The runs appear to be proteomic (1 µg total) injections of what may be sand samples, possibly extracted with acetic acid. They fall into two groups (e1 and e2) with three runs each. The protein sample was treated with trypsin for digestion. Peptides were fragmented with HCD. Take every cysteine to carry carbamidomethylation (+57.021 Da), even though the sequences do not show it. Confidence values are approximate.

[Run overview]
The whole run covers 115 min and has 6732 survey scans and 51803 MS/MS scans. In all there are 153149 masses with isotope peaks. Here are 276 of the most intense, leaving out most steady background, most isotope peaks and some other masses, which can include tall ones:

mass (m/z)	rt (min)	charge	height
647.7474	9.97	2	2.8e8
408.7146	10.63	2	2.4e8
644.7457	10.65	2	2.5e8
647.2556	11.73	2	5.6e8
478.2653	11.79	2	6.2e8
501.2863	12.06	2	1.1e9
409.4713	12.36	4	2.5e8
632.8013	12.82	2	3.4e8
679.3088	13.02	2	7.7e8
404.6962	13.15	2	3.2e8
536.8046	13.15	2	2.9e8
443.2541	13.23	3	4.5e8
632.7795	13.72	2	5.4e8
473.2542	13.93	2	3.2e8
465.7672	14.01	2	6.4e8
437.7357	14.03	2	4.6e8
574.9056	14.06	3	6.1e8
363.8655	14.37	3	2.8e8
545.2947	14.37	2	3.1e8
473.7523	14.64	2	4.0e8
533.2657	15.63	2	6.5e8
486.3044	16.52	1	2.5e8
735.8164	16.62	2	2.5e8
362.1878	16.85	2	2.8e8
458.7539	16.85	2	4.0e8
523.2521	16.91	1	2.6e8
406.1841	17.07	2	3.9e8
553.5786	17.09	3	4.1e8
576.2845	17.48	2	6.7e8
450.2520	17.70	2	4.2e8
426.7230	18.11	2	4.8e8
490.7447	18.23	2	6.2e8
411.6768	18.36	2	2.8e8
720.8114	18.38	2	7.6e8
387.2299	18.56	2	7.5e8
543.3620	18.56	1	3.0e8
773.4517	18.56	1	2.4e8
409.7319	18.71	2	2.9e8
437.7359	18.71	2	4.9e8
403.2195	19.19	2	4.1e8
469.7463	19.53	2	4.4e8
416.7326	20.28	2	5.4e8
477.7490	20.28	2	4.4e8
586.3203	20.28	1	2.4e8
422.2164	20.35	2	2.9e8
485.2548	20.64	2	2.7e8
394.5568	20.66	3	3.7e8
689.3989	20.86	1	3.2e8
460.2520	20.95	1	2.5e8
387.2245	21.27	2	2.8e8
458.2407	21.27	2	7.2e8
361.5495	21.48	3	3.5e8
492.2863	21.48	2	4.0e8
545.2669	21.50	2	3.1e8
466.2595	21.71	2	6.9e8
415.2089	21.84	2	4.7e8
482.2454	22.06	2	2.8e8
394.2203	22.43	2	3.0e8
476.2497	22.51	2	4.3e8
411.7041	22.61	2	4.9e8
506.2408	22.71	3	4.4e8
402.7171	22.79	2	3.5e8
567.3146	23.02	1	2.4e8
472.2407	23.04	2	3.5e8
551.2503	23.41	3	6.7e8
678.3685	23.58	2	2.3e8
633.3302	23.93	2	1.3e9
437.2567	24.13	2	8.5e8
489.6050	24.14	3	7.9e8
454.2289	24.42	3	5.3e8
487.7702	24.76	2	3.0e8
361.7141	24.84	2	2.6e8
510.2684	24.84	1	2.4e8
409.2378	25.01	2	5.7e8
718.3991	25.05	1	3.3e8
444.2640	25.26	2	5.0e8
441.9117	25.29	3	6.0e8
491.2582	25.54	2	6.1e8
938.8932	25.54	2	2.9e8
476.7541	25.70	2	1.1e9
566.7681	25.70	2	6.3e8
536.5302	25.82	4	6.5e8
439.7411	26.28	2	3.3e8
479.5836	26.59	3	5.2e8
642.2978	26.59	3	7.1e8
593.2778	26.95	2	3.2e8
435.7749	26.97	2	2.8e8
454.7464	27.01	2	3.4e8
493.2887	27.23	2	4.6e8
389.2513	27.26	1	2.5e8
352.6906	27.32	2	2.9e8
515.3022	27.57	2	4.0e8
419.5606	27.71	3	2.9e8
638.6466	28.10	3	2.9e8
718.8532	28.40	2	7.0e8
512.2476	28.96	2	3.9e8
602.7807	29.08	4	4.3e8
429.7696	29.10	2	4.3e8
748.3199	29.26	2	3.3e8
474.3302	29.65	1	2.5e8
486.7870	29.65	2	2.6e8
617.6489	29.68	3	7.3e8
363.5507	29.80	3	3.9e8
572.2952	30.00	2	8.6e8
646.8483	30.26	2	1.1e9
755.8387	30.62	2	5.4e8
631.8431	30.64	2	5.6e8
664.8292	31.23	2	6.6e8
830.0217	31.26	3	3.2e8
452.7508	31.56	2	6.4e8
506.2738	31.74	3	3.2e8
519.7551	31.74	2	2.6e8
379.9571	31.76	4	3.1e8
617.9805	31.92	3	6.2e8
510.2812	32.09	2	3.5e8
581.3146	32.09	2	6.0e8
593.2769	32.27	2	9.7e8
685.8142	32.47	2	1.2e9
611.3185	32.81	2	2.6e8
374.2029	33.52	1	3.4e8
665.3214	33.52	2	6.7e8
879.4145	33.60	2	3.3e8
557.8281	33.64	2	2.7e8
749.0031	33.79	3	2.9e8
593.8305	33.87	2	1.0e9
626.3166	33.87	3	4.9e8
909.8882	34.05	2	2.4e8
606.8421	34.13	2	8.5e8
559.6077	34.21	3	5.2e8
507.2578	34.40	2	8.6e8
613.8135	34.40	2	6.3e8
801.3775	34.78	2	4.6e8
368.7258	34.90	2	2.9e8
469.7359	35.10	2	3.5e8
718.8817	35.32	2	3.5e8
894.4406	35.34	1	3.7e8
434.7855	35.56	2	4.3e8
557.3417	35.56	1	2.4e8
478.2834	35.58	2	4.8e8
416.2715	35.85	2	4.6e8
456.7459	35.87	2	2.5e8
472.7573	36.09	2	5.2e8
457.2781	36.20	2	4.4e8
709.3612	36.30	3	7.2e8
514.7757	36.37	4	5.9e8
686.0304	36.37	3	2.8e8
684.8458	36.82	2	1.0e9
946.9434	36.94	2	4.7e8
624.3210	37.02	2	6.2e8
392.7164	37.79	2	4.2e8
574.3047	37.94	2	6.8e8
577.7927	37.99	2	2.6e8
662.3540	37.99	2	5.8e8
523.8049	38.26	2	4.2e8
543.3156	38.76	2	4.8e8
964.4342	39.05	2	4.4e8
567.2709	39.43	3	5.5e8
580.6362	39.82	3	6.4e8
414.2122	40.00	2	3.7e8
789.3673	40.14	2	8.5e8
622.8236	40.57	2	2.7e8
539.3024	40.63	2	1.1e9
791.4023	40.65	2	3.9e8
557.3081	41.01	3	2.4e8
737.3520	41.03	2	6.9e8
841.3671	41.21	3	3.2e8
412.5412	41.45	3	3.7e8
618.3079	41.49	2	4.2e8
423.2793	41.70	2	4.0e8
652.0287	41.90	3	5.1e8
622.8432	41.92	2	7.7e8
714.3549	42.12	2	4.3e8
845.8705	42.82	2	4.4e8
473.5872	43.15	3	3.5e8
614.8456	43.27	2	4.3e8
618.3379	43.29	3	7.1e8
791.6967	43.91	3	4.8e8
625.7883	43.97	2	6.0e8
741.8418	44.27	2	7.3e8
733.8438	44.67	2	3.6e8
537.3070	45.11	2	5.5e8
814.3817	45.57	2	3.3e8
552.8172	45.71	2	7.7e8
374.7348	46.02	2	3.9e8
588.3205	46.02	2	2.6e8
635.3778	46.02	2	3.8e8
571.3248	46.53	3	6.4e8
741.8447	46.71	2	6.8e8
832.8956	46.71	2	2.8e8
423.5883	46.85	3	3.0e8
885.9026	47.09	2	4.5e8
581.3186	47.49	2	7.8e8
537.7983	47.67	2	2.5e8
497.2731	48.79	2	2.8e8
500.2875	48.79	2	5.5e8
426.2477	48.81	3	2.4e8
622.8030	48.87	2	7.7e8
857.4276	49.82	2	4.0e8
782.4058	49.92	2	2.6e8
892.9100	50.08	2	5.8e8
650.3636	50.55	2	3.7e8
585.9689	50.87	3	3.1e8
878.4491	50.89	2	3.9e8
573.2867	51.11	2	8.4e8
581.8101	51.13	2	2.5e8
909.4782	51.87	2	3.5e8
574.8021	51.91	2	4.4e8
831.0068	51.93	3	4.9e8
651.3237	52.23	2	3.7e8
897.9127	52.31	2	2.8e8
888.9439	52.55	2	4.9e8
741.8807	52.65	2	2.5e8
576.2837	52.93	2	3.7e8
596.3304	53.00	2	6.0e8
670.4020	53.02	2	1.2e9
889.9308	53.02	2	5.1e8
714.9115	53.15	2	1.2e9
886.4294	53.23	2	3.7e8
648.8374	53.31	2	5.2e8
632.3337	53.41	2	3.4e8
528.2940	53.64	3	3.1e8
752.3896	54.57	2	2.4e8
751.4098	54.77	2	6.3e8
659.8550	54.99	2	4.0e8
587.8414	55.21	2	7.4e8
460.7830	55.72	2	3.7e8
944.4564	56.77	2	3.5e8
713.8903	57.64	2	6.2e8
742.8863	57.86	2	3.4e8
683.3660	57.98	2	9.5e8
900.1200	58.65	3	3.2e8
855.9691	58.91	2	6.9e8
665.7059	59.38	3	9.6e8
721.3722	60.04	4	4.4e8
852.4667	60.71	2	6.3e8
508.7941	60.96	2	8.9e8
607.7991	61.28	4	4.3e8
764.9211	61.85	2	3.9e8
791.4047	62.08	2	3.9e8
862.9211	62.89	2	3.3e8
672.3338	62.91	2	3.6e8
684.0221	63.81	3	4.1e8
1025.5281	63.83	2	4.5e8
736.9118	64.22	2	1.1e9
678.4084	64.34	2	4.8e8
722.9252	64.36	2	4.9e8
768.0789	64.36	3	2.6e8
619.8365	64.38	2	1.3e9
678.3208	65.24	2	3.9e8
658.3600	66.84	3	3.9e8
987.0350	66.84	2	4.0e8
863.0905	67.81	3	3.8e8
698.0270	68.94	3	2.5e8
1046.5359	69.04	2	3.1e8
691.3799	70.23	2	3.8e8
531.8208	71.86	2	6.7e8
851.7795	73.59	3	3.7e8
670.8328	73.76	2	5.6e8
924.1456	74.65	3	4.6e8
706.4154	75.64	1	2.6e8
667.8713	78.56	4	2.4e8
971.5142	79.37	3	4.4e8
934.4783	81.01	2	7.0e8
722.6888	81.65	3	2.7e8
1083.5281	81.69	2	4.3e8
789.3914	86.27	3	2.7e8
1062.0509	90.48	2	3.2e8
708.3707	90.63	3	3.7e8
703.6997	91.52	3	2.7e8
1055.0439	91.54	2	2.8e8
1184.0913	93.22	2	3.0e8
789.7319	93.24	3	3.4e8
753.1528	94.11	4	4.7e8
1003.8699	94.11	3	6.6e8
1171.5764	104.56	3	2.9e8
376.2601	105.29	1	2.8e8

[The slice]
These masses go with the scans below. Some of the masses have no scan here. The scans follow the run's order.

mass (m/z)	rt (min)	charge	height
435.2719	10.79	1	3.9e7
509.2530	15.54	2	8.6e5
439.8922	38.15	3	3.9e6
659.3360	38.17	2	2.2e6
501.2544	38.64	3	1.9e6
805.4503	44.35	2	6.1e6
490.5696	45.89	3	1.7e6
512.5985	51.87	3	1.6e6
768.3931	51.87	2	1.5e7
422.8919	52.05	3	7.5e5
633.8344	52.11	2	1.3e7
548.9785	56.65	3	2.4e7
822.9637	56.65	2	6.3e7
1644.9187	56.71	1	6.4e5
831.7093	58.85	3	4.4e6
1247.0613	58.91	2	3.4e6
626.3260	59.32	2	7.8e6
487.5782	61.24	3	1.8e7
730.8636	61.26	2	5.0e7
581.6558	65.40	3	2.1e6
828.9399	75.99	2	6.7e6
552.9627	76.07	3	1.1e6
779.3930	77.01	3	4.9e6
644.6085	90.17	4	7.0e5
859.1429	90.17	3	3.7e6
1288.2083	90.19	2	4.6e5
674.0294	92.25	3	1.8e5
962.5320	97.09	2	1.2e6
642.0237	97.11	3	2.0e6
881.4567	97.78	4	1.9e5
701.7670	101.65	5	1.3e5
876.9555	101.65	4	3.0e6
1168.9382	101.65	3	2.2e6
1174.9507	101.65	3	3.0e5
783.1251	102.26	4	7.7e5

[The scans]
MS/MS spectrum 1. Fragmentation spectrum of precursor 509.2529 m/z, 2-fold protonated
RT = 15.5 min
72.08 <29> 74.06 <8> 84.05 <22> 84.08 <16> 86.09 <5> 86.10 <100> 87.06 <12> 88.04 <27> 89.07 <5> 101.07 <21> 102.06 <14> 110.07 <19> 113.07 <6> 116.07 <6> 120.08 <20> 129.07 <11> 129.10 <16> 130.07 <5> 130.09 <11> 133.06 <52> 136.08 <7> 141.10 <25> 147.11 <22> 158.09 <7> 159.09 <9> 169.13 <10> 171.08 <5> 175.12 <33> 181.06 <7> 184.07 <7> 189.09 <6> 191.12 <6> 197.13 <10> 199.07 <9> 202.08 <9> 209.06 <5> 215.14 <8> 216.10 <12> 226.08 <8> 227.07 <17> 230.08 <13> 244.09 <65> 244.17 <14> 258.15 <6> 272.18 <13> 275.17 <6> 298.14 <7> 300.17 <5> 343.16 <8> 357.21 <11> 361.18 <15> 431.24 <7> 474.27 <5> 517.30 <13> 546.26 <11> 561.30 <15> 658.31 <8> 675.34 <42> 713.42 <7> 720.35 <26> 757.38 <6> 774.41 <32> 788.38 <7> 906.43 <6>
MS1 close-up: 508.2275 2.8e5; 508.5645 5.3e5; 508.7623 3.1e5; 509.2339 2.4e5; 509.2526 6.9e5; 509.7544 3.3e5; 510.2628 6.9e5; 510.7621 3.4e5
Peak identities: 175.12 y_1 +R; 361.18 y_3 +AD; 474.27 y_4 +I; 561.30 y_5 +S; 675.34 y_6 +N; 774.41 y_7 +V; 244.09 b_2 +DQ; 343.16 b_3 +V; 158.09 y_1-17; 658.31 y_6-17; 757.38 y_7-17; 226.08 b_2-18; 227.07 b_2-17; 88.04 a_1; 216.10 a_2; 184.07 int NS-18; 202.08 int NS; 72.08 imm V; 84.05 imm Q-17; 86.10 imm L/I; 87.06 imm N; 101.07 imm Q
Plausible peptides:
1) DQVNSIADR - secure

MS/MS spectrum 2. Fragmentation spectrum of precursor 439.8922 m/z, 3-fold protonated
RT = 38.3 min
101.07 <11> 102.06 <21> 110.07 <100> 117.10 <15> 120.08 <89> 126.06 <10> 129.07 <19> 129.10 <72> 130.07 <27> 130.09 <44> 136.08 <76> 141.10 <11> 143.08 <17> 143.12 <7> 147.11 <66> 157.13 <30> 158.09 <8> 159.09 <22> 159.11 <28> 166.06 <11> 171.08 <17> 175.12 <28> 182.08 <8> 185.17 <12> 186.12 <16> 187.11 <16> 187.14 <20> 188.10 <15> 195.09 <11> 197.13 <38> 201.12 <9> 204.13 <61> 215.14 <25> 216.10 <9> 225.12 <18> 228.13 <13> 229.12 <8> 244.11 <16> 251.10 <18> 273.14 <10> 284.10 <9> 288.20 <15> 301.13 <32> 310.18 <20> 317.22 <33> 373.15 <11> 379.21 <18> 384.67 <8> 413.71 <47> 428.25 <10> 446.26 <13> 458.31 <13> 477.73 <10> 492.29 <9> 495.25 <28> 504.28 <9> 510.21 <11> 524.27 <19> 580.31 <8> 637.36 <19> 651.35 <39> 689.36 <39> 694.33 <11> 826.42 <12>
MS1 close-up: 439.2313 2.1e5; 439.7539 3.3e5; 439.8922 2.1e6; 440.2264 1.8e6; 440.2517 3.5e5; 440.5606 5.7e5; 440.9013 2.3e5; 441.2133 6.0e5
Peak identities: 147.11 y_1 +K; 204.13 y_2 +G; 317.22 y_3 +L; 159.11 y_3^2; 446.26 y_4 +E; 689.36 y_6 +GW; 826.42 y_7 +H; 413.71 y_7^2; 495.25 y_8^2 +Y; 216.10 b_2 +NT; 129.10 y_1-18; 130.09 y_1-17; 186.12 y_2-18; 187.11 y_2-17; 428.25 y_4-18; 188.10 a_2; 187.14 int TL-28; 195.09 int HG; 197.13 int TL-18; 215.14 int TL; 244.11 int GW; 273.14 int YH-28; 301.13 int YH; 373.15 int GWE; 510.21 int HGWE; 102.06 imm E; 110.07 imm H; 136.08 imm Y; 159.09 imm W
Plausible peptides:
1) NTLYHGWELGK - secure

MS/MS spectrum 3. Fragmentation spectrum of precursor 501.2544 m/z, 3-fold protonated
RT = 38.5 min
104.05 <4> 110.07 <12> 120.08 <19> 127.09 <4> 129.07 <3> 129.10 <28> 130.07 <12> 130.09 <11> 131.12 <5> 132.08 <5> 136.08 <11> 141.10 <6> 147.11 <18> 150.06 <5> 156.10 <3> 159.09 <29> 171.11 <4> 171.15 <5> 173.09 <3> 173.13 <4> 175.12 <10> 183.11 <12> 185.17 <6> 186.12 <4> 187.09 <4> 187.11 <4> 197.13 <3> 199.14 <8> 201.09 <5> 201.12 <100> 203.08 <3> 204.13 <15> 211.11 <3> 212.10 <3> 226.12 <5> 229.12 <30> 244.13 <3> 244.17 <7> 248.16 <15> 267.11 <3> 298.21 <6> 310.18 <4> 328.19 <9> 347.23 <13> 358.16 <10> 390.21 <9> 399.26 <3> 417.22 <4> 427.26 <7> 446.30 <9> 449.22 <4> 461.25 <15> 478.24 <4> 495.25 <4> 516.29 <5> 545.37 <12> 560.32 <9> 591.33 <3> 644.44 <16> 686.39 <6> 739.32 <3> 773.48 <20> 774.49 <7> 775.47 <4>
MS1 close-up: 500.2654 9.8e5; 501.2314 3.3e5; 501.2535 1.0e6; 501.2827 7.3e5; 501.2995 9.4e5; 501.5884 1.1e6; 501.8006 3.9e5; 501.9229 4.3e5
Peak identities: 147.11 y_1 +K; 204.13 y_2 +G; 390.21 y_3 +W; 461.25 y_4 +A; 560.32 y_5 +V; 129.10 y_1-18; 130.09 y_1-17; 186.12 y_2-18; 187.11 y_2-17; 739.32 b_7-17; 495.25 precursor-18^3; 159.09 imm W
Plausible peptides:
1) QEDKPTGWVAWGK - probable
Probable co-eluting peptide: DLEVVVVTK/2 at m/z 501.30, with 229.12 b_2; 248.16 y_2; 347.23 y_3; 358.16 b_3; 446.30 y_4; 545.37 y_5; 644.44 y_6; 773.48 y_7

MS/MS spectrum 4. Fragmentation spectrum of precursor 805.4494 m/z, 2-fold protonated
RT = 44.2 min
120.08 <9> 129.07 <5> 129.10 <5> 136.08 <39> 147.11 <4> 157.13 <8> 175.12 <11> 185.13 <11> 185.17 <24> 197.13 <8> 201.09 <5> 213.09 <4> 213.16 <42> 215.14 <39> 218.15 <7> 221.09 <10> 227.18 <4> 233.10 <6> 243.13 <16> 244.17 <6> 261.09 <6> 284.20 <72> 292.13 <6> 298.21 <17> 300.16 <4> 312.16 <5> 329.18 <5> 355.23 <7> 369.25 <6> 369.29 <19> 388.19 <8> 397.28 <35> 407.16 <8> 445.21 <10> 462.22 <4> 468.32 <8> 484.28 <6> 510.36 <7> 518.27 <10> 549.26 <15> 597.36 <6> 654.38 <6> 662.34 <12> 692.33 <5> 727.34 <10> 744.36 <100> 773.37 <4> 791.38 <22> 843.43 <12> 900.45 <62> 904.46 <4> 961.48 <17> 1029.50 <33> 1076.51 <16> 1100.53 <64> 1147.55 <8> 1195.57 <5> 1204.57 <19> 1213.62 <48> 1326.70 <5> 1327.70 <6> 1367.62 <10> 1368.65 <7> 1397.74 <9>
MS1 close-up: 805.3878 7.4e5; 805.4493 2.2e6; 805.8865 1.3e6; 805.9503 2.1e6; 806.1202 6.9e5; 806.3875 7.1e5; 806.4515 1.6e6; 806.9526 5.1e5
Peak identities: 175.12 y_1 +R; 518.27 y_4 +NQT; 744.36 y_6 +PE; 843.43 y_7 +V; 900.45 y_8 +G; 1029.50 y_9 +E; 1100.53 y_10 +A; 1213.62 y_11 +I; 1326.70 y_12 +I; 1397.74 y_13 +A; 213.16 b_2 +VI; 284.20 b_3 +A; 397.28 b_4 +I; 510.36 b_5 +I; 727.34 y_6-17; 185.17 a_2; 369.29 a_4; 157.13 int IA-28; 185.13 int IA; 197.13 int VP; 201.09 int AE; 227.18 int II; 298.21 int IAI; 369.25 int AIIA; 1327.70 y_12+i
Plausible peptides:
1) VIAIIAEGVPENQTR - secure
Probable co-eluting peptide: EIYGADGIELSDEAK/2 at m/z 805.38, with 147.11 y_1; 218.15 y_2; 243.13 b_2; 462.22 y_4; 549.26 y_5; 662.34 y_6; 791.38 y_7; 961.48 y_9; 1076.51 y_10; 1147.55 y_11; 1204.57 y_12

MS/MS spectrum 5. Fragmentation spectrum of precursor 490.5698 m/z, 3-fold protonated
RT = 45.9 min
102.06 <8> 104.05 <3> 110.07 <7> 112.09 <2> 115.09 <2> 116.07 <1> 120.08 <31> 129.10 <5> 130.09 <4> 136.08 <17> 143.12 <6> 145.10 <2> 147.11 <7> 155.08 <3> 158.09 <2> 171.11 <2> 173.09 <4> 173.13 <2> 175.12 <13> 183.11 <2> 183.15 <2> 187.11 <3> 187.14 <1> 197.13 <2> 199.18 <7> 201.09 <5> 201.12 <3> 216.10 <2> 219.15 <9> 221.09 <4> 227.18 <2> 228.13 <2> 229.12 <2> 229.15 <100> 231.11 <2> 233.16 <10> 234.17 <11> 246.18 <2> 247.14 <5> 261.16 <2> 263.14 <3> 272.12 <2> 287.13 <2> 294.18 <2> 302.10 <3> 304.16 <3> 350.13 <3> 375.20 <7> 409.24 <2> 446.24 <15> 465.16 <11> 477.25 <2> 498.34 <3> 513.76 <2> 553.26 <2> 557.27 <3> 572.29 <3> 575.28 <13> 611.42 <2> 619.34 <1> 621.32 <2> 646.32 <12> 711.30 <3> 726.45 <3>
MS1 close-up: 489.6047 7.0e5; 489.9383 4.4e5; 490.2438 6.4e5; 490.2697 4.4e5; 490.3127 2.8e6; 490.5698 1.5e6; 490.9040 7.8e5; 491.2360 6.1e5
Peak identities: 175.12 y_1 +R; 304.16 y_2 +E; 375.20 y_3 +A; 446.24 y_4 +A; 575.28 y_5 +E; 646.32 y_6 +A; 247.14 b_2 +FV; 711.30 b_6; 158.09 y_1-17; 287.13 y_2-17; 557.27 y_5-18; 219.15 a_2; 272.12 int AEA; 302.10 int GED; 350.13 int YGE; 465.16 int YGED; 102.06 imm E; 112.09 imm R-17; 120.08 imm F; 136.08 imm Y
Plausible peptides:
1) FVYGEDIAEAAER - secure

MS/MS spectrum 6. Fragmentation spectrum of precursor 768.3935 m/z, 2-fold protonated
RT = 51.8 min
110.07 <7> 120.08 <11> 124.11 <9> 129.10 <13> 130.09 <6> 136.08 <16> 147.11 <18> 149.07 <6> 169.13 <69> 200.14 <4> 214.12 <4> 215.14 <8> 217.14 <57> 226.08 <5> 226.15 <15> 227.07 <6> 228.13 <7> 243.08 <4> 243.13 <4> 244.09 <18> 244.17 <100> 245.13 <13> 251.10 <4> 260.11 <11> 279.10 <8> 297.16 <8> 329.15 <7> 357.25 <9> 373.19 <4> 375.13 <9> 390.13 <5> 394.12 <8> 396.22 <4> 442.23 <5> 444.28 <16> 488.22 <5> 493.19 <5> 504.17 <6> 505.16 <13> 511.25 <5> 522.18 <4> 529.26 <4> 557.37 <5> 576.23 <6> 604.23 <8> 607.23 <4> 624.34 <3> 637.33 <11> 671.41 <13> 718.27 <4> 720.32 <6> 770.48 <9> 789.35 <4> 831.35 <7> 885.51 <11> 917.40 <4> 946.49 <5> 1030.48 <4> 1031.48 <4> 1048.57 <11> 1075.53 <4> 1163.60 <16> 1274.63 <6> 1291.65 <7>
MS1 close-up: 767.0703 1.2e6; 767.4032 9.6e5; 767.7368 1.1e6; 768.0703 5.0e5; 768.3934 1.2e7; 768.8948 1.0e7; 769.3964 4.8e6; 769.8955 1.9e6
Peak identities: 147.11 y_1 +K; 244.17 y_2 +P; 357.25 y_3 +I; 444.28 y_4 +S; 557.37 y_5 +I; 671.41 y_6 +N; 770.48 y_7 +V; 1048.57 y_9 +YD; 1163.60 y_10 +D; 1291.65 y_11 +Q; 245.13 b_2 +LM; 373.19 b_3 +Q; 488.22 b_4 +D; 129.10 y_1-18; 130.09 y_1-17; 226.15 y_2-18; 637.33 y_11-18^2; 217.14 a_2; 200.14 int NI-28; 214.12 int VN; 228.13 int NI; 244.09 int QD; 251.10 int DY-28; 260.11 int MQ; 279.10 int DY; 329.15 int DVN; 375.13 int MQD; 394.12 int DYD; 442.23 int DVNI; 493.19 int DYDV; 522.18 int QDYD; 136.08 imm Y
Plausible peptides:
1) LMQDYDVNISIPK - secure

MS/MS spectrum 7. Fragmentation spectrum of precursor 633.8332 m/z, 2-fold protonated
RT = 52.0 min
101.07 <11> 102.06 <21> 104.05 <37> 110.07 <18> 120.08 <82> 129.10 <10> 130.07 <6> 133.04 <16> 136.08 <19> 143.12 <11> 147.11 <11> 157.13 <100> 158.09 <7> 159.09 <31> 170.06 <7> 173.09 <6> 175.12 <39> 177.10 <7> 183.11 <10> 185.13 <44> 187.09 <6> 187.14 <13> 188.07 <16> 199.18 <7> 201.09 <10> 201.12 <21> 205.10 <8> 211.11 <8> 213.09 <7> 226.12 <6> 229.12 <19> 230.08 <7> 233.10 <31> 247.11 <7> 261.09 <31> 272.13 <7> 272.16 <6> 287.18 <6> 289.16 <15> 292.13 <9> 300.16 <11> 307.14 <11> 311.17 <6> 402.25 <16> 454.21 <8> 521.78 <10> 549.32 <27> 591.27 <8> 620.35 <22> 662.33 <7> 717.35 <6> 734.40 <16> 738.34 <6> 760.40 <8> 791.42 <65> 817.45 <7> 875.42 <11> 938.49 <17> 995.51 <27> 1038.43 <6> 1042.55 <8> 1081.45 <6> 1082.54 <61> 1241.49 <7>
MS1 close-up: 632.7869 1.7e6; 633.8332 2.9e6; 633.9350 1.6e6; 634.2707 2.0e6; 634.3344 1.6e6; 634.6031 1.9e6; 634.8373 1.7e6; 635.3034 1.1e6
Peak identities: 175.12 y_1 +R; 289.16 y_2 +N; 402.25 y_3 +L; 549.32 y_4 +F; 620.35 y_5 +A; 734.40 y_6 +N; 791.42 y_7 +G; 938.49 y_8 +F; 995.51 y_9 +G; 1082.54 y_10 +S; 185.13 b_2 +AL; 272.16 b_3 +S; 158.09 y_1-17; 272.13 y_2-17; 311.17 b_4-18; 157.13 a_2; 177.10 int GF-28; 183.11 int LS-18; 201.12 int LS; 205.10 int GF; 292.13 int SGF; 120.08 imm F
Plausible peptides:
1) ALSGFGNAFLNR - secure
Probable co-eluting peptide: MEVEAVCNNDFHFCK/3 at m/z 633.93, with 147.11 y_1; 261.09 b_2; 307.14 y_2; 454.21 y_3; 591.27 y_4; 738.34 y_5; 1081.45 y_8; 1241.49 y_9

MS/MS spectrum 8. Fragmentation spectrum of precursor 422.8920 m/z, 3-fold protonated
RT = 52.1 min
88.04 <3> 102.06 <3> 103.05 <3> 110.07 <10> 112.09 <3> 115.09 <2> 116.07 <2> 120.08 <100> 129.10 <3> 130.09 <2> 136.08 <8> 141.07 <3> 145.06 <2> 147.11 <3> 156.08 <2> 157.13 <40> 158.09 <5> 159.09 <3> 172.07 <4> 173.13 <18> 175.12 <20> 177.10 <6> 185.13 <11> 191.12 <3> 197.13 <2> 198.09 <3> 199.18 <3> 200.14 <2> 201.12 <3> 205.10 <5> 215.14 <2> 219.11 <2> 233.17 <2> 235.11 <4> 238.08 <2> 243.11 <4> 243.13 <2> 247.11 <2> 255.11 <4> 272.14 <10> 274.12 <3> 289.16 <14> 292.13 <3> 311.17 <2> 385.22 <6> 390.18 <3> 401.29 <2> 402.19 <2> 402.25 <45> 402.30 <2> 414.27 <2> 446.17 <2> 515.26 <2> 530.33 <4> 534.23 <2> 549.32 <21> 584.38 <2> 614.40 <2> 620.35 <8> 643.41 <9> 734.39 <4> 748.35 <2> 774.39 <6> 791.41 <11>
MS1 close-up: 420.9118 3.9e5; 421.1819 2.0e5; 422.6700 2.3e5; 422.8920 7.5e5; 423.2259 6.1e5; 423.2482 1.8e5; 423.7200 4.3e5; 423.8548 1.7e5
Same neutral mass as scan 7, at another charge and at about the same time. The peaks in common include that scan's b_2, y_1, y_2, y_3, y_4, y_5, y_6 and y_7.
Peak identities: 175.12 y_1 +R; 289.16 y_2 +N; 402.25 y_3 +L; 549.32 y_4 +F; 620.35 y_5 +A; 734.39 y_6 +N; 791.41 y_7 +G; 185.13 b_2 +AL; 158.09 y_1-17; 272.14 y_2-17; 385.22 y_3-17; 774.39 y_7-17; 311.17 b_4-18; 515.26 b_6-18; 157.13 a_2; 145.06 int SG; 172.07 int GN; 173.13 int LS-28; 177.10 int GF-28; 191.12 int AF-28; 201.12 int LS; 205.10 int GF; 219.11 int AF; 243.11 int GNA; 274.12 int SGF-18; 292.13 int SGF; 390.18 int FGNA; 112.09 imm R-17; 120.08 imm F
Plausible peptides:
1) ALSGFGNAFLNR - secure

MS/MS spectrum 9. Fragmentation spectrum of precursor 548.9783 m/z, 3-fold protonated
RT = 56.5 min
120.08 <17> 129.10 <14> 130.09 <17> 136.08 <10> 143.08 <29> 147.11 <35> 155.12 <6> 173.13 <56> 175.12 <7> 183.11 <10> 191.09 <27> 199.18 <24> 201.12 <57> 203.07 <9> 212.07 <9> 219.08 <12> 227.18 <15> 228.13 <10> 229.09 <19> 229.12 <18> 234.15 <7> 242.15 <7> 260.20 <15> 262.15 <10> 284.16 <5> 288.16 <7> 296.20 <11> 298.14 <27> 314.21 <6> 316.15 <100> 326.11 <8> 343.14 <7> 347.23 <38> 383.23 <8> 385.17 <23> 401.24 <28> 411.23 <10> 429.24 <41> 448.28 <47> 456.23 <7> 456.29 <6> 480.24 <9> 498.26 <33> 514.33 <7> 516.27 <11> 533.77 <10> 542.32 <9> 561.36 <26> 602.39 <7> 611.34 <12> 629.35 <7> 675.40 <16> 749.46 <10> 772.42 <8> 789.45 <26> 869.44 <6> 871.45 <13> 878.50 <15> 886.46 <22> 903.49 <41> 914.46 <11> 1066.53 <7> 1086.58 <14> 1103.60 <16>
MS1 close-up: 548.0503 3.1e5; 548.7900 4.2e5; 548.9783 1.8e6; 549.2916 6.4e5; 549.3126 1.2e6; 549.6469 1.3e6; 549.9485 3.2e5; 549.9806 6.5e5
Peak identities: 147.11 y_1 +K; 260.20 y_2 +I; 347.23 y_3 +S; 448.28 y_4 +T; 561.36 y_5 +L; 675.40 y_6 +N; 789.45 y_7 +N; 903.49 y_8 +N; 1103.60 y_10 +SI; 201.12 b_2 +IS; 316.15 b_3 +D; 429.24 b_4 +L; 542.32 b_5 +I; 629.35 b_6 +S; 129.10 y_1-18; 130.09 y_1-17; 772.42 y_7-17; 886.46 y_8-17; 1086.58 y_10-17; 183.11 b_2-18; 298.14 b_3-18; 411.23 b_4-18; 611.34 b_6-18; 173.13 a_2; 288.16 a_3; 401.24 a_4; 514.33 a_5; 199.18 int LI-28; 203.07 int SD; 227.18 int LI; 228.13 int IN; 229.09 int NN; 229.12 int DL; 296.20 int LIS-18; 314.21 int LIS; 343.14 int NNN
Plausible peptides:
1) ISDLISINNNLTSIK - secure

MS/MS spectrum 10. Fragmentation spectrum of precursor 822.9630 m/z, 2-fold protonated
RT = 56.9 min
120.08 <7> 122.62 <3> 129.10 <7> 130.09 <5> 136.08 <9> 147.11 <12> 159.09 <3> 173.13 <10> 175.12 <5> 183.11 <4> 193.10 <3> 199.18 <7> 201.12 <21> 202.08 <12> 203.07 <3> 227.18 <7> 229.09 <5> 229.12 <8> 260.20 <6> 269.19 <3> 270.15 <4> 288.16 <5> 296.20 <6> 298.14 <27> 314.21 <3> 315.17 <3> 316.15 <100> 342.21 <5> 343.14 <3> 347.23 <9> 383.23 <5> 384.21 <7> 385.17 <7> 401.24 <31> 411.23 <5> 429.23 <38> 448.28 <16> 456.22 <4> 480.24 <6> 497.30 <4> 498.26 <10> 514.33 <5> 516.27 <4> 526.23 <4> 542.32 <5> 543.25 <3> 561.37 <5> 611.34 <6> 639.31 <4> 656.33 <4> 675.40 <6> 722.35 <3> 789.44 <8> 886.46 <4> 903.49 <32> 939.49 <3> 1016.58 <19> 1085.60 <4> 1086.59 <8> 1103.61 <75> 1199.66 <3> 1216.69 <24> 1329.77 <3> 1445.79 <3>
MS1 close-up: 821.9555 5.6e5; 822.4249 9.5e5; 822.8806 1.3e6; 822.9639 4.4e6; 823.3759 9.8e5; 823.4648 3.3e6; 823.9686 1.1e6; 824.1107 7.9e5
Same neutral mass as scan 9, in a different charge state and at about the same time. Recurring here: that scan's y_2, y_3, y_4, y_5, y_6, y_7, y_8 and y_10.
Peak identities: 147.11 y_1 +K; 260.20 y_2 +I; 347.23 y_3 +S; 448.28 y_4 +T; 561.37 y_5 +L; 675.40 y_6 +N; 789.44 y_7 +N; 903.49 y_8 +N; 1016.58 y_9 +I; 1103.61 y_10 +S; 1216.69 y_11 +I; 1329.77 y_12 +L; 201.12 b_2 +IS; 316.15 b_3 +D; 429.23 b_4 +L; 542.32 b_5 +I; 129.10 y_1-18; 130.09 y_1-17; 886.46 y_8-17; 1085.60 y_10-18; 1086.59 y_10-17; 1199.66 y_11-17; 183.11 b_2-18; 298.14 b_3-18; 611.34 b_6-18; 173.13 a_2; 288.16 a_3; 401.24 a_4; 514.33 a_5; 199.18 int LI-28; 203.07 int SD; 227.18 int LI; 229.09 int NN; 229.12 int DL; 296.20 int LIS-18; 314.21 int LIS; 315.17 int SIN; 343.14 int NNN; 456.22 int INNN
Plausible peptides:
1) ISDLISINNNLTSIK - secure

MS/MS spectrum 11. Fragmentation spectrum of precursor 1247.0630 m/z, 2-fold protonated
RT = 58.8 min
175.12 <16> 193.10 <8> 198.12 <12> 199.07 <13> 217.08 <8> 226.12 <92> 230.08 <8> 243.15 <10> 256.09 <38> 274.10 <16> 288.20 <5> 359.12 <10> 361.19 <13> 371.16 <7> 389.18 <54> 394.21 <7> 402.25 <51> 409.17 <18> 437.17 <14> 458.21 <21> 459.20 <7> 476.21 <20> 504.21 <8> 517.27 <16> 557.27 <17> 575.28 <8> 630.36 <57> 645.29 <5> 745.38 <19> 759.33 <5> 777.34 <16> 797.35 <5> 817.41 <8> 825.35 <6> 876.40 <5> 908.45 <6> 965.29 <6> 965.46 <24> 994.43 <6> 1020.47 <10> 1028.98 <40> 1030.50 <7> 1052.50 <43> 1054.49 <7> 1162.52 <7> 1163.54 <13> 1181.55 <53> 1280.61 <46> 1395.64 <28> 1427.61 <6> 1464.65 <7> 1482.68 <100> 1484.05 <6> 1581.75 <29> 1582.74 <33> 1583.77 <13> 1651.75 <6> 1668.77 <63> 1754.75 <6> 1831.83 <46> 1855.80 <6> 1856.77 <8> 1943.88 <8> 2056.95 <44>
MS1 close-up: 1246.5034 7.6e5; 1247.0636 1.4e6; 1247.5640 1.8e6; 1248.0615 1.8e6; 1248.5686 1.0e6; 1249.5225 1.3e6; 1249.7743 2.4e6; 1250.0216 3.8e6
Peak identities: 175.12 y_1 +R; 288.20 y_2 +I; 402.25 y_3 +N; 517.27 y_4 +D; 630.36 y_5 +I; 745.38 y_6 +D; 908.45 y_7 +Y; 1052.50 y_9 +SG; 1181.55 y_10 +E; 1280.61 y_11 +V; 1395.64 y_12 +D; 1482.68 y_13 +S; 1581.75 y_14 +V; 1668.77 y_15 +S; 1831.83 y_16 +Y; 2056.95 y_18 +PQ; 1028.98 y_18^2; 217.08 b_2 +DT; 274.10 b_3 +G; 437.17 b_4 +Y; 825.35 b_7 +PQY; 1163.54 y_10-18; 1464.65 y_13-18; 1651.75 y_15-17; 1020.47 y_18-17^2; 199.07 b_2-18; 256.09 b_3-18; 409.17 a_4; 797.35 a_7; 198.12 int PQ-28; 226.12 int PQ; 230.08 int DN; 389.18 int YPQ; 476.21 int PQYS; 575.28 int PQYSV; 1582.74 y_14+i
Plausible peptides:
1) DTGYPQYSVSDVESGYDIDNIR - secure

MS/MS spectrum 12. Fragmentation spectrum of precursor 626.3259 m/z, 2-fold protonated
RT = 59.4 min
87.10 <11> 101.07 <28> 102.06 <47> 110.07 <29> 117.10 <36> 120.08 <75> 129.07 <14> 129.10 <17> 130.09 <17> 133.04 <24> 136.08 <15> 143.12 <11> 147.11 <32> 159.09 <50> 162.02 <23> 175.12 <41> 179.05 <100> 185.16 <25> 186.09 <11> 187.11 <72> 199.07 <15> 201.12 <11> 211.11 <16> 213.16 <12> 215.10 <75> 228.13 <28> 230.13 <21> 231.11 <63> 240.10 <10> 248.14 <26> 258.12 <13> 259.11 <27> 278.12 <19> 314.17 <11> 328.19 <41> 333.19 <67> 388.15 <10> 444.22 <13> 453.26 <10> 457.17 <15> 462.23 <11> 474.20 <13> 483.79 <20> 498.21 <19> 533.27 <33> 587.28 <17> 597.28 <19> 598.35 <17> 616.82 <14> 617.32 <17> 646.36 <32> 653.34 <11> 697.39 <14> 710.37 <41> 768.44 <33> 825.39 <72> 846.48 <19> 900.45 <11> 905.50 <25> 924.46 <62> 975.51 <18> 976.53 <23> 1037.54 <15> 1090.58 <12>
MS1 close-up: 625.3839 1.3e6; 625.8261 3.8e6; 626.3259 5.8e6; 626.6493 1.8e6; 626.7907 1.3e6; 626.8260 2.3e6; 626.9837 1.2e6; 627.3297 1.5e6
Peak identities: 175.12 y_1 +R; 498.21 y_3 +CY; 597.28 y_4 +V; 710.37 y_5 +L; 825.39 y_6 +D; 924.46 y_7 +V; 1037.54 y_8 +I; 215.10 b_2 +DV; 328.19 b_3 +I; 187.11 a_2; 617.32 precursor-18^2; 133.04 imm C(cam); 136.08 imm Y
Plausible peptides:
1) DVIVDLVCYR - secure

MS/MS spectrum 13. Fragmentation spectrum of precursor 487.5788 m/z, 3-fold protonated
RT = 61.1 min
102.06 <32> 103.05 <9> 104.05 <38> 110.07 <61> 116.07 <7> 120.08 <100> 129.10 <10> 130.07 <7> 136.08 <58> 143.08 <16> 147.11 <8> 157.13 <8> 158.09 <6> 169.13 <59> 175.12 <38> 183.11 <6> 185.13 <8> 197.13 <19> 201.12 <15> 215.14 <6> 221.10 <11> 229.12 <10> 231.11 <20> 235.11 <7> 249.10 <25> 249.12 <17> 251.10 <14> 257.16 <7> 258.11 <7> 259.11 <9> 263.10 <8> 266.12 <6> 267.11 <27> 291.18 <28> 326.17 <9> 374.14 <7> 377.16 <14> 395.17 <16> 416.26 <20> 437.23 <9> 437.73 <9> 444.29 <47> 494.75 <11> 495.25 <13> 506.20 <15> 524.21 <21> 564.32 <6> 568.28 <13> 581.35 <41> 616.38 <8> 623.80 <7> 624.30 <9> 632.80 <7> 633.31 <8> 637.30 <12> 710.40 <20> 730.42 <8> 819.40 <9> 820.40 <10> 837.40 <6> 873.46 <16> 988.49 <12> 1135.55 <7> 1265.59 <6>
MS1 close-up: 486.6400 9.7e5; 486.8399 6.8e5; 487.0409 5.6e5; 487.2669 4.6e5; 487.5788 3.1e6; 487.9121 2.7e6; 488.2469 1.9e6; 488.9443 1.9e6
Peak identities: 175.12 y_1 +R; 444.29 y_4 +GLV; 581.35 y_5 +H; 291.18 y_5^2; 710.40 y_6 +E; 873.46 y_7 +Y; 437.23 y_7^2; 988.49 y_8 +D; 494.75 y_8^2; 1135.55 y_9 +F; 568.28 y_9^2; 632.80 y_10^2 +E; 197.13 b_2 +PV; 326.17 b_3 +E; 158.09 y_1-17; 257.16 y_2-17; 564.32 y_5-17; 623.80 y_10-18^2; 624.30 y_10-17^2; 169.13 a_2; 201.12 int VE-28; 229.12 int VE; 235.11 int FD-28; 249.10 int EH-18; 263.10 int FD; 267.11 int EH; 102.06 imm E; 110.07 imm H; 120.08 imm F; 136.08 imm Y; 437.73 y_7^2+i; 495.25 y_8^2+i; 633.31 y_10^2+i
Plausible peptides:
1) PVEFDYEHGLVR - secure

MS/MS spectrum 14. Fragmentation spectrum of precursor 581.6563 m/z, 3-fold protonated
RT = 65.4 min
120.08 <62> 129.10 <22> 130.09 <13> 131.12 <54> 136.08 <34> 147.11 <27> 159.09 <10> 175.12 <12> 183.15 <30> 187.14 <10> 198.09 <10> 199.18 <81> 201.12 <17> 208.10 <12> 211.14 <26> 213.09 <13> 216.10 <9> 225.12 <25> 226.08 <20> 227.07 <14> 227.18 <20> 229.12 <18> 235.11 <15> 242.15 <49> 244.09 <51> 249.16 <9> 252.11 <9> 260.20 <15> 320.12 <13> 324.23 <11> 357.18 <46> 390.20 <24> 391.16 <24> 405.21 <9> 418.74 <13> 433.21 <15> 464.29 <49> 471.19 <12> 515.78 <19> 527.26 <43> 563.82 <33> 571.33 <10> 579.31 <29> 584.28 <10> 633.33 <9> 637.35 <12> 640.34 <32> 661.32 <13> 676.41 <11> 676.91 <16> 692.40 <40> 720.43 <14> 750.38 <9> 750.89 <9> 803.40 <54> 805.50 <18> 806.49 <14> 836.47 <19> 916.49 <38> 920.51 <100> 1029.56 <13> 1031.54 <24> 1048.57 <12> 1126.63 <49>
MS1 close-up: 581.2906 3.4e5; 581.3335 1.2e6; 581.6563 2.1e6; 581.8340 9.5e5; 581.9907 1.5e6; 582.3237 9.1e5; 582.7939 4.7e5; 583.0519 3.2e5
Peak identities: 147.11 y_1 +K; 390.20 y_3 +NE; 527.26 y_4 +H; 640.34 y_5 +L; 803.40 y_6 +Y; 916.49 y_7 +L; 1029.56 y_8 +L; 1126.63 y_9 +P; 563.82 y_9^2; 637.35 y_10^2 +F; 227.18 b_2 +LL; 129.10 y_1-18; 130.09 y_1-17; 750.38 y_12-17^2; 199.18 a_2; 324.23 int PLL; 391.16 int QDF; 120.08 imm F; 136.08 imm Y; 750.89 y_12-17^2+i
Plausible peptides:
1) LLQDFPLLYLHNEK - secure
Probable co-eluting peptide: LQDILDGFIK/2 at m/z 581.33, with 242.15 b_2; 260.20 y_2; 357.18 b_3; 464.29 y_4; 579.31 y_5; 692.40 y_6; 920.51 y_8; 1048.57 y_9

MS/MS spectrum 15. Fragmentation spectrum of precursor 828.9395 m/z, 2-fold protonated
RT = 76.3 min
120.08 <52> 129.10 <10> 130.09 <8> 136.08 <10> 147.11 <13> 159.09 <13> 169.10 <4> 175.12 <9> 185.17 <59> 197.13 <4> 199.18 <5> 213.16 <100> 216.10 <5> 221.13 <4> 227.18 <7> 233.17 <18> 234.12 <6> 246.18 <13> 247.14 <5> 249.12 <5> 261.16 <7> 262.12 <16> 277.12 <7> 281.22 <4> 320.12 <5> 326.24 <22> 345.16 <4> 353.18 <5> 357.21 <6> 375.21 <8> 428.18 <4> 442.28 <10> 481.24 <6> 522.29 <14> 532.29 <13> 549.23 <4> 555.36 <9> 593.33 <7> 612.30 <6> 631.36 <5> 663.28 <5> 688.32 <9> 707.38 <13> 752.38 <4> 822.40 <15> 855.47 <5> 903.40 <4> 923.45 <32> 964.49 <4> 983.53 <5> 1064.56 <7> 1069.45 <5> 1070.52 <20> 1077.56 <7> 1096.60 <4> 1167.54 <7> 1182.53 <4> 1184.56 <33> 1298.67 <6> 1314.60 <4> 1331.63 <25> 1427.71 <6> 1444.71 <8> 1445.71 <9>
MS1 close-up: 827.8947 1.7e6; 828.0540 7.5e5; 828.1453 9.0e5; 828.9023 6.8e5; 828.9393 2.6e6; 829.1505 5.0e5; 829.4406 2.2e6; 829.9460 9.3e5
Peak identities: 147.11 y_1 +K; 246.18 y_2 +V; 522.29 y_4 +FE; 593.33 y_5 +A; 707.38 y_6 +N; 822.40 y_7 +D; 923.45 y_8 +T; 1070.52 y_9 +F; 1184.56 y_10 +N; 1331.63 y_11 +F; 1444.71 y_12 +L; 213.16 b_2 +VL; 326.24 b_3 +L; 129.10 y_1-18; 130.09 y_1-17; 357.21 y_3-18; 1167.54 y_10-17; 1314.60 y_11-17; 185.17 a_2; 199.18 int LL-28; 221.13 int FT-28; 227.18 int LL; 233.17 int LF-28; 234.12 int FN-28; 249.12 int FT; 261.16 int LF; 262.12 int FN; 277.12 int FE; 120.08 imm F; 1445.71 y_12+i
Plausible peptides:
1) VLLFNFTDNAFEVK - secure

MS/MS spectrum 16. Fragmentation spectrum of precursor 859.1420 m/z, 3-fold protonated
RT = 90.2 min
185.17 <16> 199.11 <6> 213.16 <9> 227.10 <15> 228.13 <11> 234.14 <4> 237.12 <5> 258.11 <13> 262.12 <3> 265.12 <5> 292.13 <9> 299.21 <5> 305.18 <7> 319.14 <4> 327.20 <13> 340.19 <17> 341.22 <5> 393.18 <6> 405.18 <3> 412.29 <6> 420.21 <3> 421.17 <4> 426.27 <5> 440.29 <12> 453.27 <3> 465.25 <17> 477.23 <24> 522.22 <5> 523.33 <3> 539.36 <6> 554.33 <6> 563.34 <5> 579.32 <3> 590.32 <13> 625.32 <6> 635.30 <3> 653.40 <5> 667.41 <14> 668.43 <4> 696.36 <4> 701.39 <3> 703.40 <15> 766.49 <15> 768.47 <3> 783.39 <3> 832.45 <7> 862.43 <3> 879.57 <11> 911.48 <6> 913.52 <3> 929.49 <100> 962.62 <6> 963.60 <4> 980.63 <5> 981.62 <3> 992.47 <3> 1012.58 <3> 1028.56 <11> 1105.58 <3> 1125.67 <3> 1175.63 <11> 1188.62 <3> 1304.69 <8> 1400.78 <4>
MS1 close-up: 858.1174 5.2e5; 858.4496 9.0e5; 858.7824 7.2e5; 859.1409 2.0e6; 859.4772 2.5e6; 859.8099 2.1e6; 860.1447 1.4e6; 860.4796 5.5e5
Peak identities: 234.14 y_2 +SK; 305.18 y_3 +A; 420.21 y_4 +D; 477.23 y_5 +G; 590.32 y_6 +I; 703.40 y_7 +L; 832.45 y_8 +E; 929.49 y_9 +P; 465.25 y_9^2; 1028.56 y_10 +V; 1175.63 y_11 +F; 213.16 b_2 +IV; 327.20 b_4 +GG; 440.29 b_5 +I; 539.36 b_6 +V; 667.41 b_7 +Q; 766.49 b_8 +V; 879.57 b_9 +I; 1400.78 b_13; 911.48 y_9-18; 579.32 y_11-18^2; 1125.67 b_11-18; 185.17 a_2; 299.21 a_4; 412.29 a_5; 199.11 int PE-28; 227.10 int PE; 228.13 int VQ; 237.12 int TY-28; 258.11 int QE; 265.12 int TY; 292.13 int YQ; 340.19 int PEL; 393.18 int TYQ; 405.18 int QEF; 421.17 int YQE; 453.27 int PELI; 522.22 int TYQE; 625.32 int PELIGD
Plausible peptides:
1) IVGGIVQVITYQEFVPELIGDASK - secure

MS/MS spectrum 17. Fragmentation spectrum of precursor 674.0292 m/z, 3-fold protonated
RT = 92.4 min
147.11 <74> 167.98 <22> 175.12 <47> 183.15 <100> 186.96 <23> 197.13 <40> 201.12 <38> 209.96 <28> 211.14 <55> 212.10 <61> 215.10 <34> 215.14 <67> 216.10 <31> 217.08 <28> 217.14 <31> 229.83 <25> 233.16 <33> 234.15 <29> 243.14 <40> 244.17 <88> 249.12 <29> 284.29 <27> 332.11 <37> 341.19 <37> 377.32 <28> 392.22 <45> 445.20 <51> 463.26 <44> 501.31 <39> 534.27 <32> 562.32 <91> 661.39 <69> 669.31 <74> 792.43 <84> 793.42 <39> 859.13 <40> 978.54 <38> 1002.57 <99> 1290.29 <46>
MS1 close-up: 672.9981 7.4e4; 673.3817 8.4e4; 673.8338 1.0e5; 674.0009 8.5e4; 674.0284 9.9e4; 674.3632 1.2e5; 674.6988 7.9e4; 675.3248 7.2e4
Peak identities: 147.11 y_1 +K; 234.15 y_2 +S; 392.22 y_4 +SA; 463.26 y_5 +A; 562.32 y_6 +V; 661.39 y_7 +V; 792.43 y_8 +M; 1002.57 y_10 +PL; 243.14 b_2 +EL; 669.31 b_6-18; 215.14 a_2; 332.11 int TDD; 445.20 int LTDD
Plausible peptides:
1) ELLTDDIAFPLMVVASASK - secure

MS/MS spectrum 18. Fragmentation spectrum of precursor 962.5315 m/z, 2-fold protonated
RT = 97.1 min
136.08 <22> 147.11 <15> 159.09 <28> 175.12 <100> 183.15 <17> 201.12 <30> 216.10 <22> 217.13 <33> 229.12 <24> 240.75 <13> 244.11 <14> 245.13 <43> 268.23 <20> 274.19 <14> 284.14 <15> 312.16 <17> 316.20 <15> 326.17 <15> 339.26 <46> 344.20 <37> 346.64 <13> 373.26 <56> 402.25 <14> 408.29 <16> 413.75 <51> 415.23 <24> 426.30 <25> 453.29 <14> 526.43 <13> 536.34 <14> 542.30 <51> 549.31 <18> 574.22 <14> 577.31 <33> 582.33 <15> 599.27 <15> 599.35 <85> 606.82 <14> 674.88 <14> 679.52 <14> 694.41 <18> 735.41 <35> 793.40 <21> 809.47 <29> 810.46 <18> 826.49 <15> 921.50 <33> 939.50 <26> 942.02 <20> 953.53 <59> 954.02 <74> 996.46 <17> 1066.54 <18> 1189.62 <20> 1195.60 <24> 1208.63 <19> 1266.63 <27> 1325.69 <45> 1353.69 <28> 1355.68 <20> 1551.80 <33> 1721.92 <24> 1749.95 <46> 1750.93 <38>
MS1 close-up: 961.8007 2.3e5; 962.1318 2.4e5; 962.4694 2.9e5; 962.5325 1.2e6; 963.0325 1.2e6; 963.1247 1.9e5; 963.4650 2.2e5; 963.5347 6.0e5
Peak identities: 175.12 y_1 +R; 274.19 y_2 +V; 373.26 y_3 +V; 599.35 y_5 +PE; 826.49 y_7 +AR; 542.30 y_9^2 +QE; 606.82 y_10^2 +E; 793.40 y_14^2; 268.23 b_1 +(myr)-G; 339.26 b_2 +A; 426.30 b_3 +S; 1551.80 b_13; 1749.95 b_15 +VV; 582.33 y_5-17; 809.47 y_7-17; 1195.60 y_10-17; 1353.69 y_12-17; 408.29 b_3-18; 536.34 b_4-18; 694.41 b_6-18; 953.53 precursor-18^2; 954.02 precursor-17^2; 201.12 int EV-28; 216.10 int SQ; 229.12 int EV; 326.17 int PEV
Plausible peptides:
1) (myr)-GASQSAEQEARPEVVR - probable

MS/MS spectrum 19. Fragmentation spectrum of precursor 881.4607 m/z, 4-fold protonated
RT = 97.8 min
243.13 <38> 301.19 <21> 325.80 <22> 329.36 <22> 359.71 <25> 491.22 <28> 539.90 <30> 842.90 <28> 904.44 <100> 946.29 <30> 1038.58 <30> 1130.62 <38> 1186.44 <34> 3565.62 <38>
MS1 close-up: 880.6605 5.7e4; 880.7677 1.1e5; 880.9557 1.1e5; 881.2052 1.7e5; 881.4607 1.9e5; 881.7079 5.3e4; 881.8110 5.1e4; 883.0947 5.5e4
Peak identities: 301.19 y_3 +GPK; 904.44 y_8; 1130.62 y_10 +LL; 491.22 b_4
Plausible peptides:
1) VFDEVSSLVSSNGLNM(ox)LINNAGILLPYEVDGPK at M+2 - uncertain
2) VFDEVSSLVSSN(deam)GLNM(ox)LINNAGILLPYEVDGPK at M+1 - outside chance

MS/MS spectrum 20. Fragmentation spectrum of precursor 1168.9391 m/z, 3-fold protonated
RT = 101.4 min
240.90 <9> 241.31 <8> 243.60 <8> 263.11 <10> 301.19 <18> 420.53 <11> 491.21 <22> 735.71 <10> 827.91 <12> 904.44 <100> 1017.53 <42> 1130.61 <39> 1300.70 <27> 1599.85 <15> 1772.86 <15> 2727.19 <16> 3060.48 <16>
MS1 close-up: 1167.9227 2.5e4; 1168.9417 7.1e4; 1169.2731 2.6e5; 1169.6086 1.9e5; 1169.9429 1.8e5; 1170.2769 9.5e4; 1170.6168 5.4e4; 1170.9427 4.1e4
Peak identities: 301.19 y_3 +GPK; 904.44 y_8; 1017.53 y_9 +L; 1130.61 y_10 +L; 1300.70 y_12 +GI; 1599.85 y_15 +NNA; 491.21 b_4
Plausible peptides:
1) VFDEVSSLVSSNGLNMLINNAGILLPYEVDGPK - uncertain

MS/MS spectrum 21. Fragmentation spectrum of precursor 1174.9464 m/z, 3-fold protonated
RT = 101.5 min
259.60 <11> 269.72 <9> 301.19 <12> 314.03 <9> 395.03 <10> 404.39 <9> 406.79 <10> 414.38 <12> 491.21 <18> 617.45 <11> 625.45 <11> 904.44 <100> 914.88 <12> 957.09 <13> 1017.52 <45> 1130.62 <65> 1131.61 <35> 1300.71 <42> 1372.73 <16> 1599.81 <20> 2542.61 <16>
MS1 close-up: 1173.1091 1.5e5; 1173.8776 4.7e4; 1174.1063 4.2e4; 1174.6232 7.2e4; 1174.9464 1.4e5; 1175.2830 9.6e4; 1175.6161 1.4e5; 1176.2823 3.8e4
Peak identities: 301.19 y_3 +GPK; 904.44 y_8; 1017.52 y_9 +L; 1130.62 y_10 +L; 1300.71 y_12 +GI; 1599.81 y_15 +NNA; 491.21 b_4
Plausible peptides:
1) VFDEVSSLVSSNGLNM(ox)LINNAGILLPYEVDGPK at M+2 - uncertain
2) VFDEVSSLVSSN(deam)GLNM(ox)LINNAGILLPYEVDGPK at M+1 - outside chance

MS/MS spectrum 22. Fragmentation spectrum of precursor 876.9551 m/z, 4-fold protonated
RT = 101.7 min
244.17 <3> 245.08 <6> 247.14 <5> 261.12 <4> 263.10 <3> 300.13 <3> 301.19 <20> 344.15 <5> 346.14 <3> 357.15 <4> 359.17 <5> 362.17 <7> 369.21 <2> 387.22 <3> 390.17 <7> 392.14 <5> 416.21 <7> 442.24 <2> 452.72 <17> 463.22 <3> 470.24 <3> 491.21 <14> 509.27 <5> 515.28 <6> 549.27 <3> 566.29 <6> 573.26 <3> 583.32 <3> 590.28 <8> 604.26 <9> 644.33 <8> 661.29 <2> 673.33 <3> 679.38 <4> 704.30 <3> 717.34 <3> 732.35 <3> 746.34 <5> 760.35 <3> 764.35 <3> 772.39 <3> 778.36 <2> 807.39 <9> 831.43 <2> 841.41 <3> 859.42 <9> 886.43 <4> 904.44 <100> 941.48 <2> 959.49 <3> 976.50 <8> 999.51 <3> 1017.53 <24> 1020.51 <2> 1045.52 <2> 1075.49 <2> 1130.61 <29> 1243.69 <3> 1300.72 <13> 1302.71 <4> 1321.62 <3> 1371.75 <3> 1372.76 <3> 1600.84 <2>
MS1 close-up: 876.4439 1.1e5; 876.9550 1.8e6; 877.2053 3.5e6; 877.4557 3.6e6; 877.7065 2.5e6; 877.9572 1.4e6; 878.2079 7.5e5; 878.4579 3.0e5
Peak identities: 244.17 y_2 +PK; 301.19 y_3 +G; 416.21 y_4 +D; 515.28 y_5 +V; 644.33 y_6 +E; 807.39 y_7 +Y; 904.44 y_8 +P; 452.72 y_8^2; 1017.53 y_9 +L; 509.27 y_9^2; 1130.61 y_10 +L; 1243.69 y_11 +I; 1300.72 y_12 +G; 1371.75 y_13 +A; 247.14 b_2 +VF; 362.17 b_3 +D; 491.21 b_4 +E; 590.28 b_5 +V; 764.35 b_7 +SS; 976.50 b_9 +LV; 1321.62 b_13; 886.43 y_8-18; 999.51 y_9-18; 746.34 b_7-18; 859.42 b_8-18; 1045.52 b_10-18; 463.22 a_4; 245.08 int DE; 261.12 int PY; 263.10 int FD; 300.13 int NNA; 344.15 int DEV; 346.14 int SSNG; 359.17 int LNM; 387.22 int VSSL; 390.17 int PYE; 392.14 int FDE; 604.26 int PYEVD; 1372.76 y_13+i
Plausible peptides:
1) VFDEVSSLVSSNGLNMLINNAGILLPYEVDGPK - secure

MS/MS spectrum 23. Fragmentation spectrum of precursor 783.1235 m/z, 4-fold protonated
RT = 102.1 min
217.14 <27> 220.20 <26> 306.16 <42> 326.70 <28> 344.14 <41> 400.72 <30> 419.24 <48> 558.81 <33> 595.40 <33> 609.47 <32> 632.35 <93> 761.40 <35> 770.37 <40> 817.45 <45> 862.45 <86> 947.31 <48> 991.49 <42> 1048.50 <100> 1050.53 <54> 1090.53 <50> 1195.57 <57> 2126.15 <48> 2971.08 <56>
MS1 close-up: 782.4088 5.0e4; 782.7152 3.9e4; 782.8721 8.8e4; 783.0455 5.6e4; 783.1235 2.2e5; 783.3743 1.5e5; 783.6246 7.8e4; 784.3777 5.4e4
Peak identities: 306.16 y_2 +MR; 419.24 y_3 +L; 632.35 y_5 +NV; 761.40 y_6 +E; 862.45 y_7 +T; 991.49 y_8 +E; 1048.50 y_9 +G; 1195.57 y_10 +F; 344.14 int LDD
Plausible peptides:
1) GFSTDTQLDDIIQWANQFGETENVLMR at M+1 - probable

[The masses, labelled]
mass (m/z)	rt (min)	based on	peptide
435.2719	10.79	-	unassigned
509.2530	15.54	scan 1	DQVNSIADR
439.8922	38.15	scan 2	NTLYHGWELGK
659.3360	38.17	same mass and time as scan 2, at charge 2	NTLYHGWELGK
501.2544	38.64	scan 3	QEDKPTGWVAWGK
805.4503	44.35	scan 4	VIAIIAEGVPENQTR
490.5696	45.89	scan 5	FVYGEDIAEAAER
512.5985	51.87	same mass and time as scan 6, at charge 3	LMQDYDVNISIPK
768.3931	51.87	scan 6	LMQDYDVNISIPK
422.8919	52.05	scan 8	ALSGFGNAFLNR
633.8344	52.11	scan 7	ALSGFGNAFLNR
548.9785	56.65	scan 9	ISDLISINNNLTSIK
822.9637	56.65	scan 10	ISDLISINNNLTSIK
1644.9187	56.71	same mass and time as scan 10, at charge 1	ISDLISINNNLTSIK
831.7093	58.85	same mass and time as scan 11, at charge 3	DTGYPQYSVSDVESGYDIDNIR
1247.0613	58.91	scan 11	DTGYPQYSVSDVESGYDIDNIR
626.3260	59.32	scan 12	DVIVDLVCYR
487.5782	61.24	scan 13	PVEFDYEHGLVR
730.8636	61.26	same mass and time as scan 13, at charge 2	PVEFDYEHGLVR
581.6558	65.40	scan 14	LLQDFPLLYLHNEK
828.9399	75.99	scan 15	VLLFNFTDNAFEVK
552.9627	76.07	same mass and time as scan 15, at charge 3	VLLFNFTDNAFEVK
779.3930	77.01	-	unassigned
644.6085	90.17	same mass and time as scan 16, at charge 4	IVGGIVQVITYQEFVPELIGDASK
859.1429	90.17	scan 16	IVGGIVQVITYQEFVPELIGDASK
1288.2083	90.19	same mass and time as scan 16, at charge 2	IVGGIVQVITYQEFVPELIGDASK
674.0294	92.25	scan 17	ELLTDDIAFPLMVVASASK
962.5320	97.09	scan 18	(myr)-GASQSAEQEARPEVVR
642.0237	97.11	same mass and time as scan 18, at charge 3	(myr)-GASQSAEQEARPEVVR
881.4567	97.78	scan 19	VFDEVSSLVSSNGLNM(ox)LINNAGILLPYEVDGPK at M+2 (only a guess)
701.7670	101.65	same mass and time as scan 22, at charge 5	VFDEVSSLVSSNGLNMLINNAGILLPYEVDGPK
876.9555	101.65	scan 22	VFDEVSSLVSSNGLNMLINNAGILLPYEVDGPK
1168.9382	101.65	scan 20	VFDEVSSLVSSNGLNMLINNAGILLPYEVDGPK (uncertain)
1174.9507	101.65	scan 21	VFDEVSSLVSSNGLNM(ox)LINNAGILLPYEVDGPK at M+2 (only a guess)
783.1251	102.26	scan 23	GFSTDTQLDDIIQWANQFGETENVLMR at M+1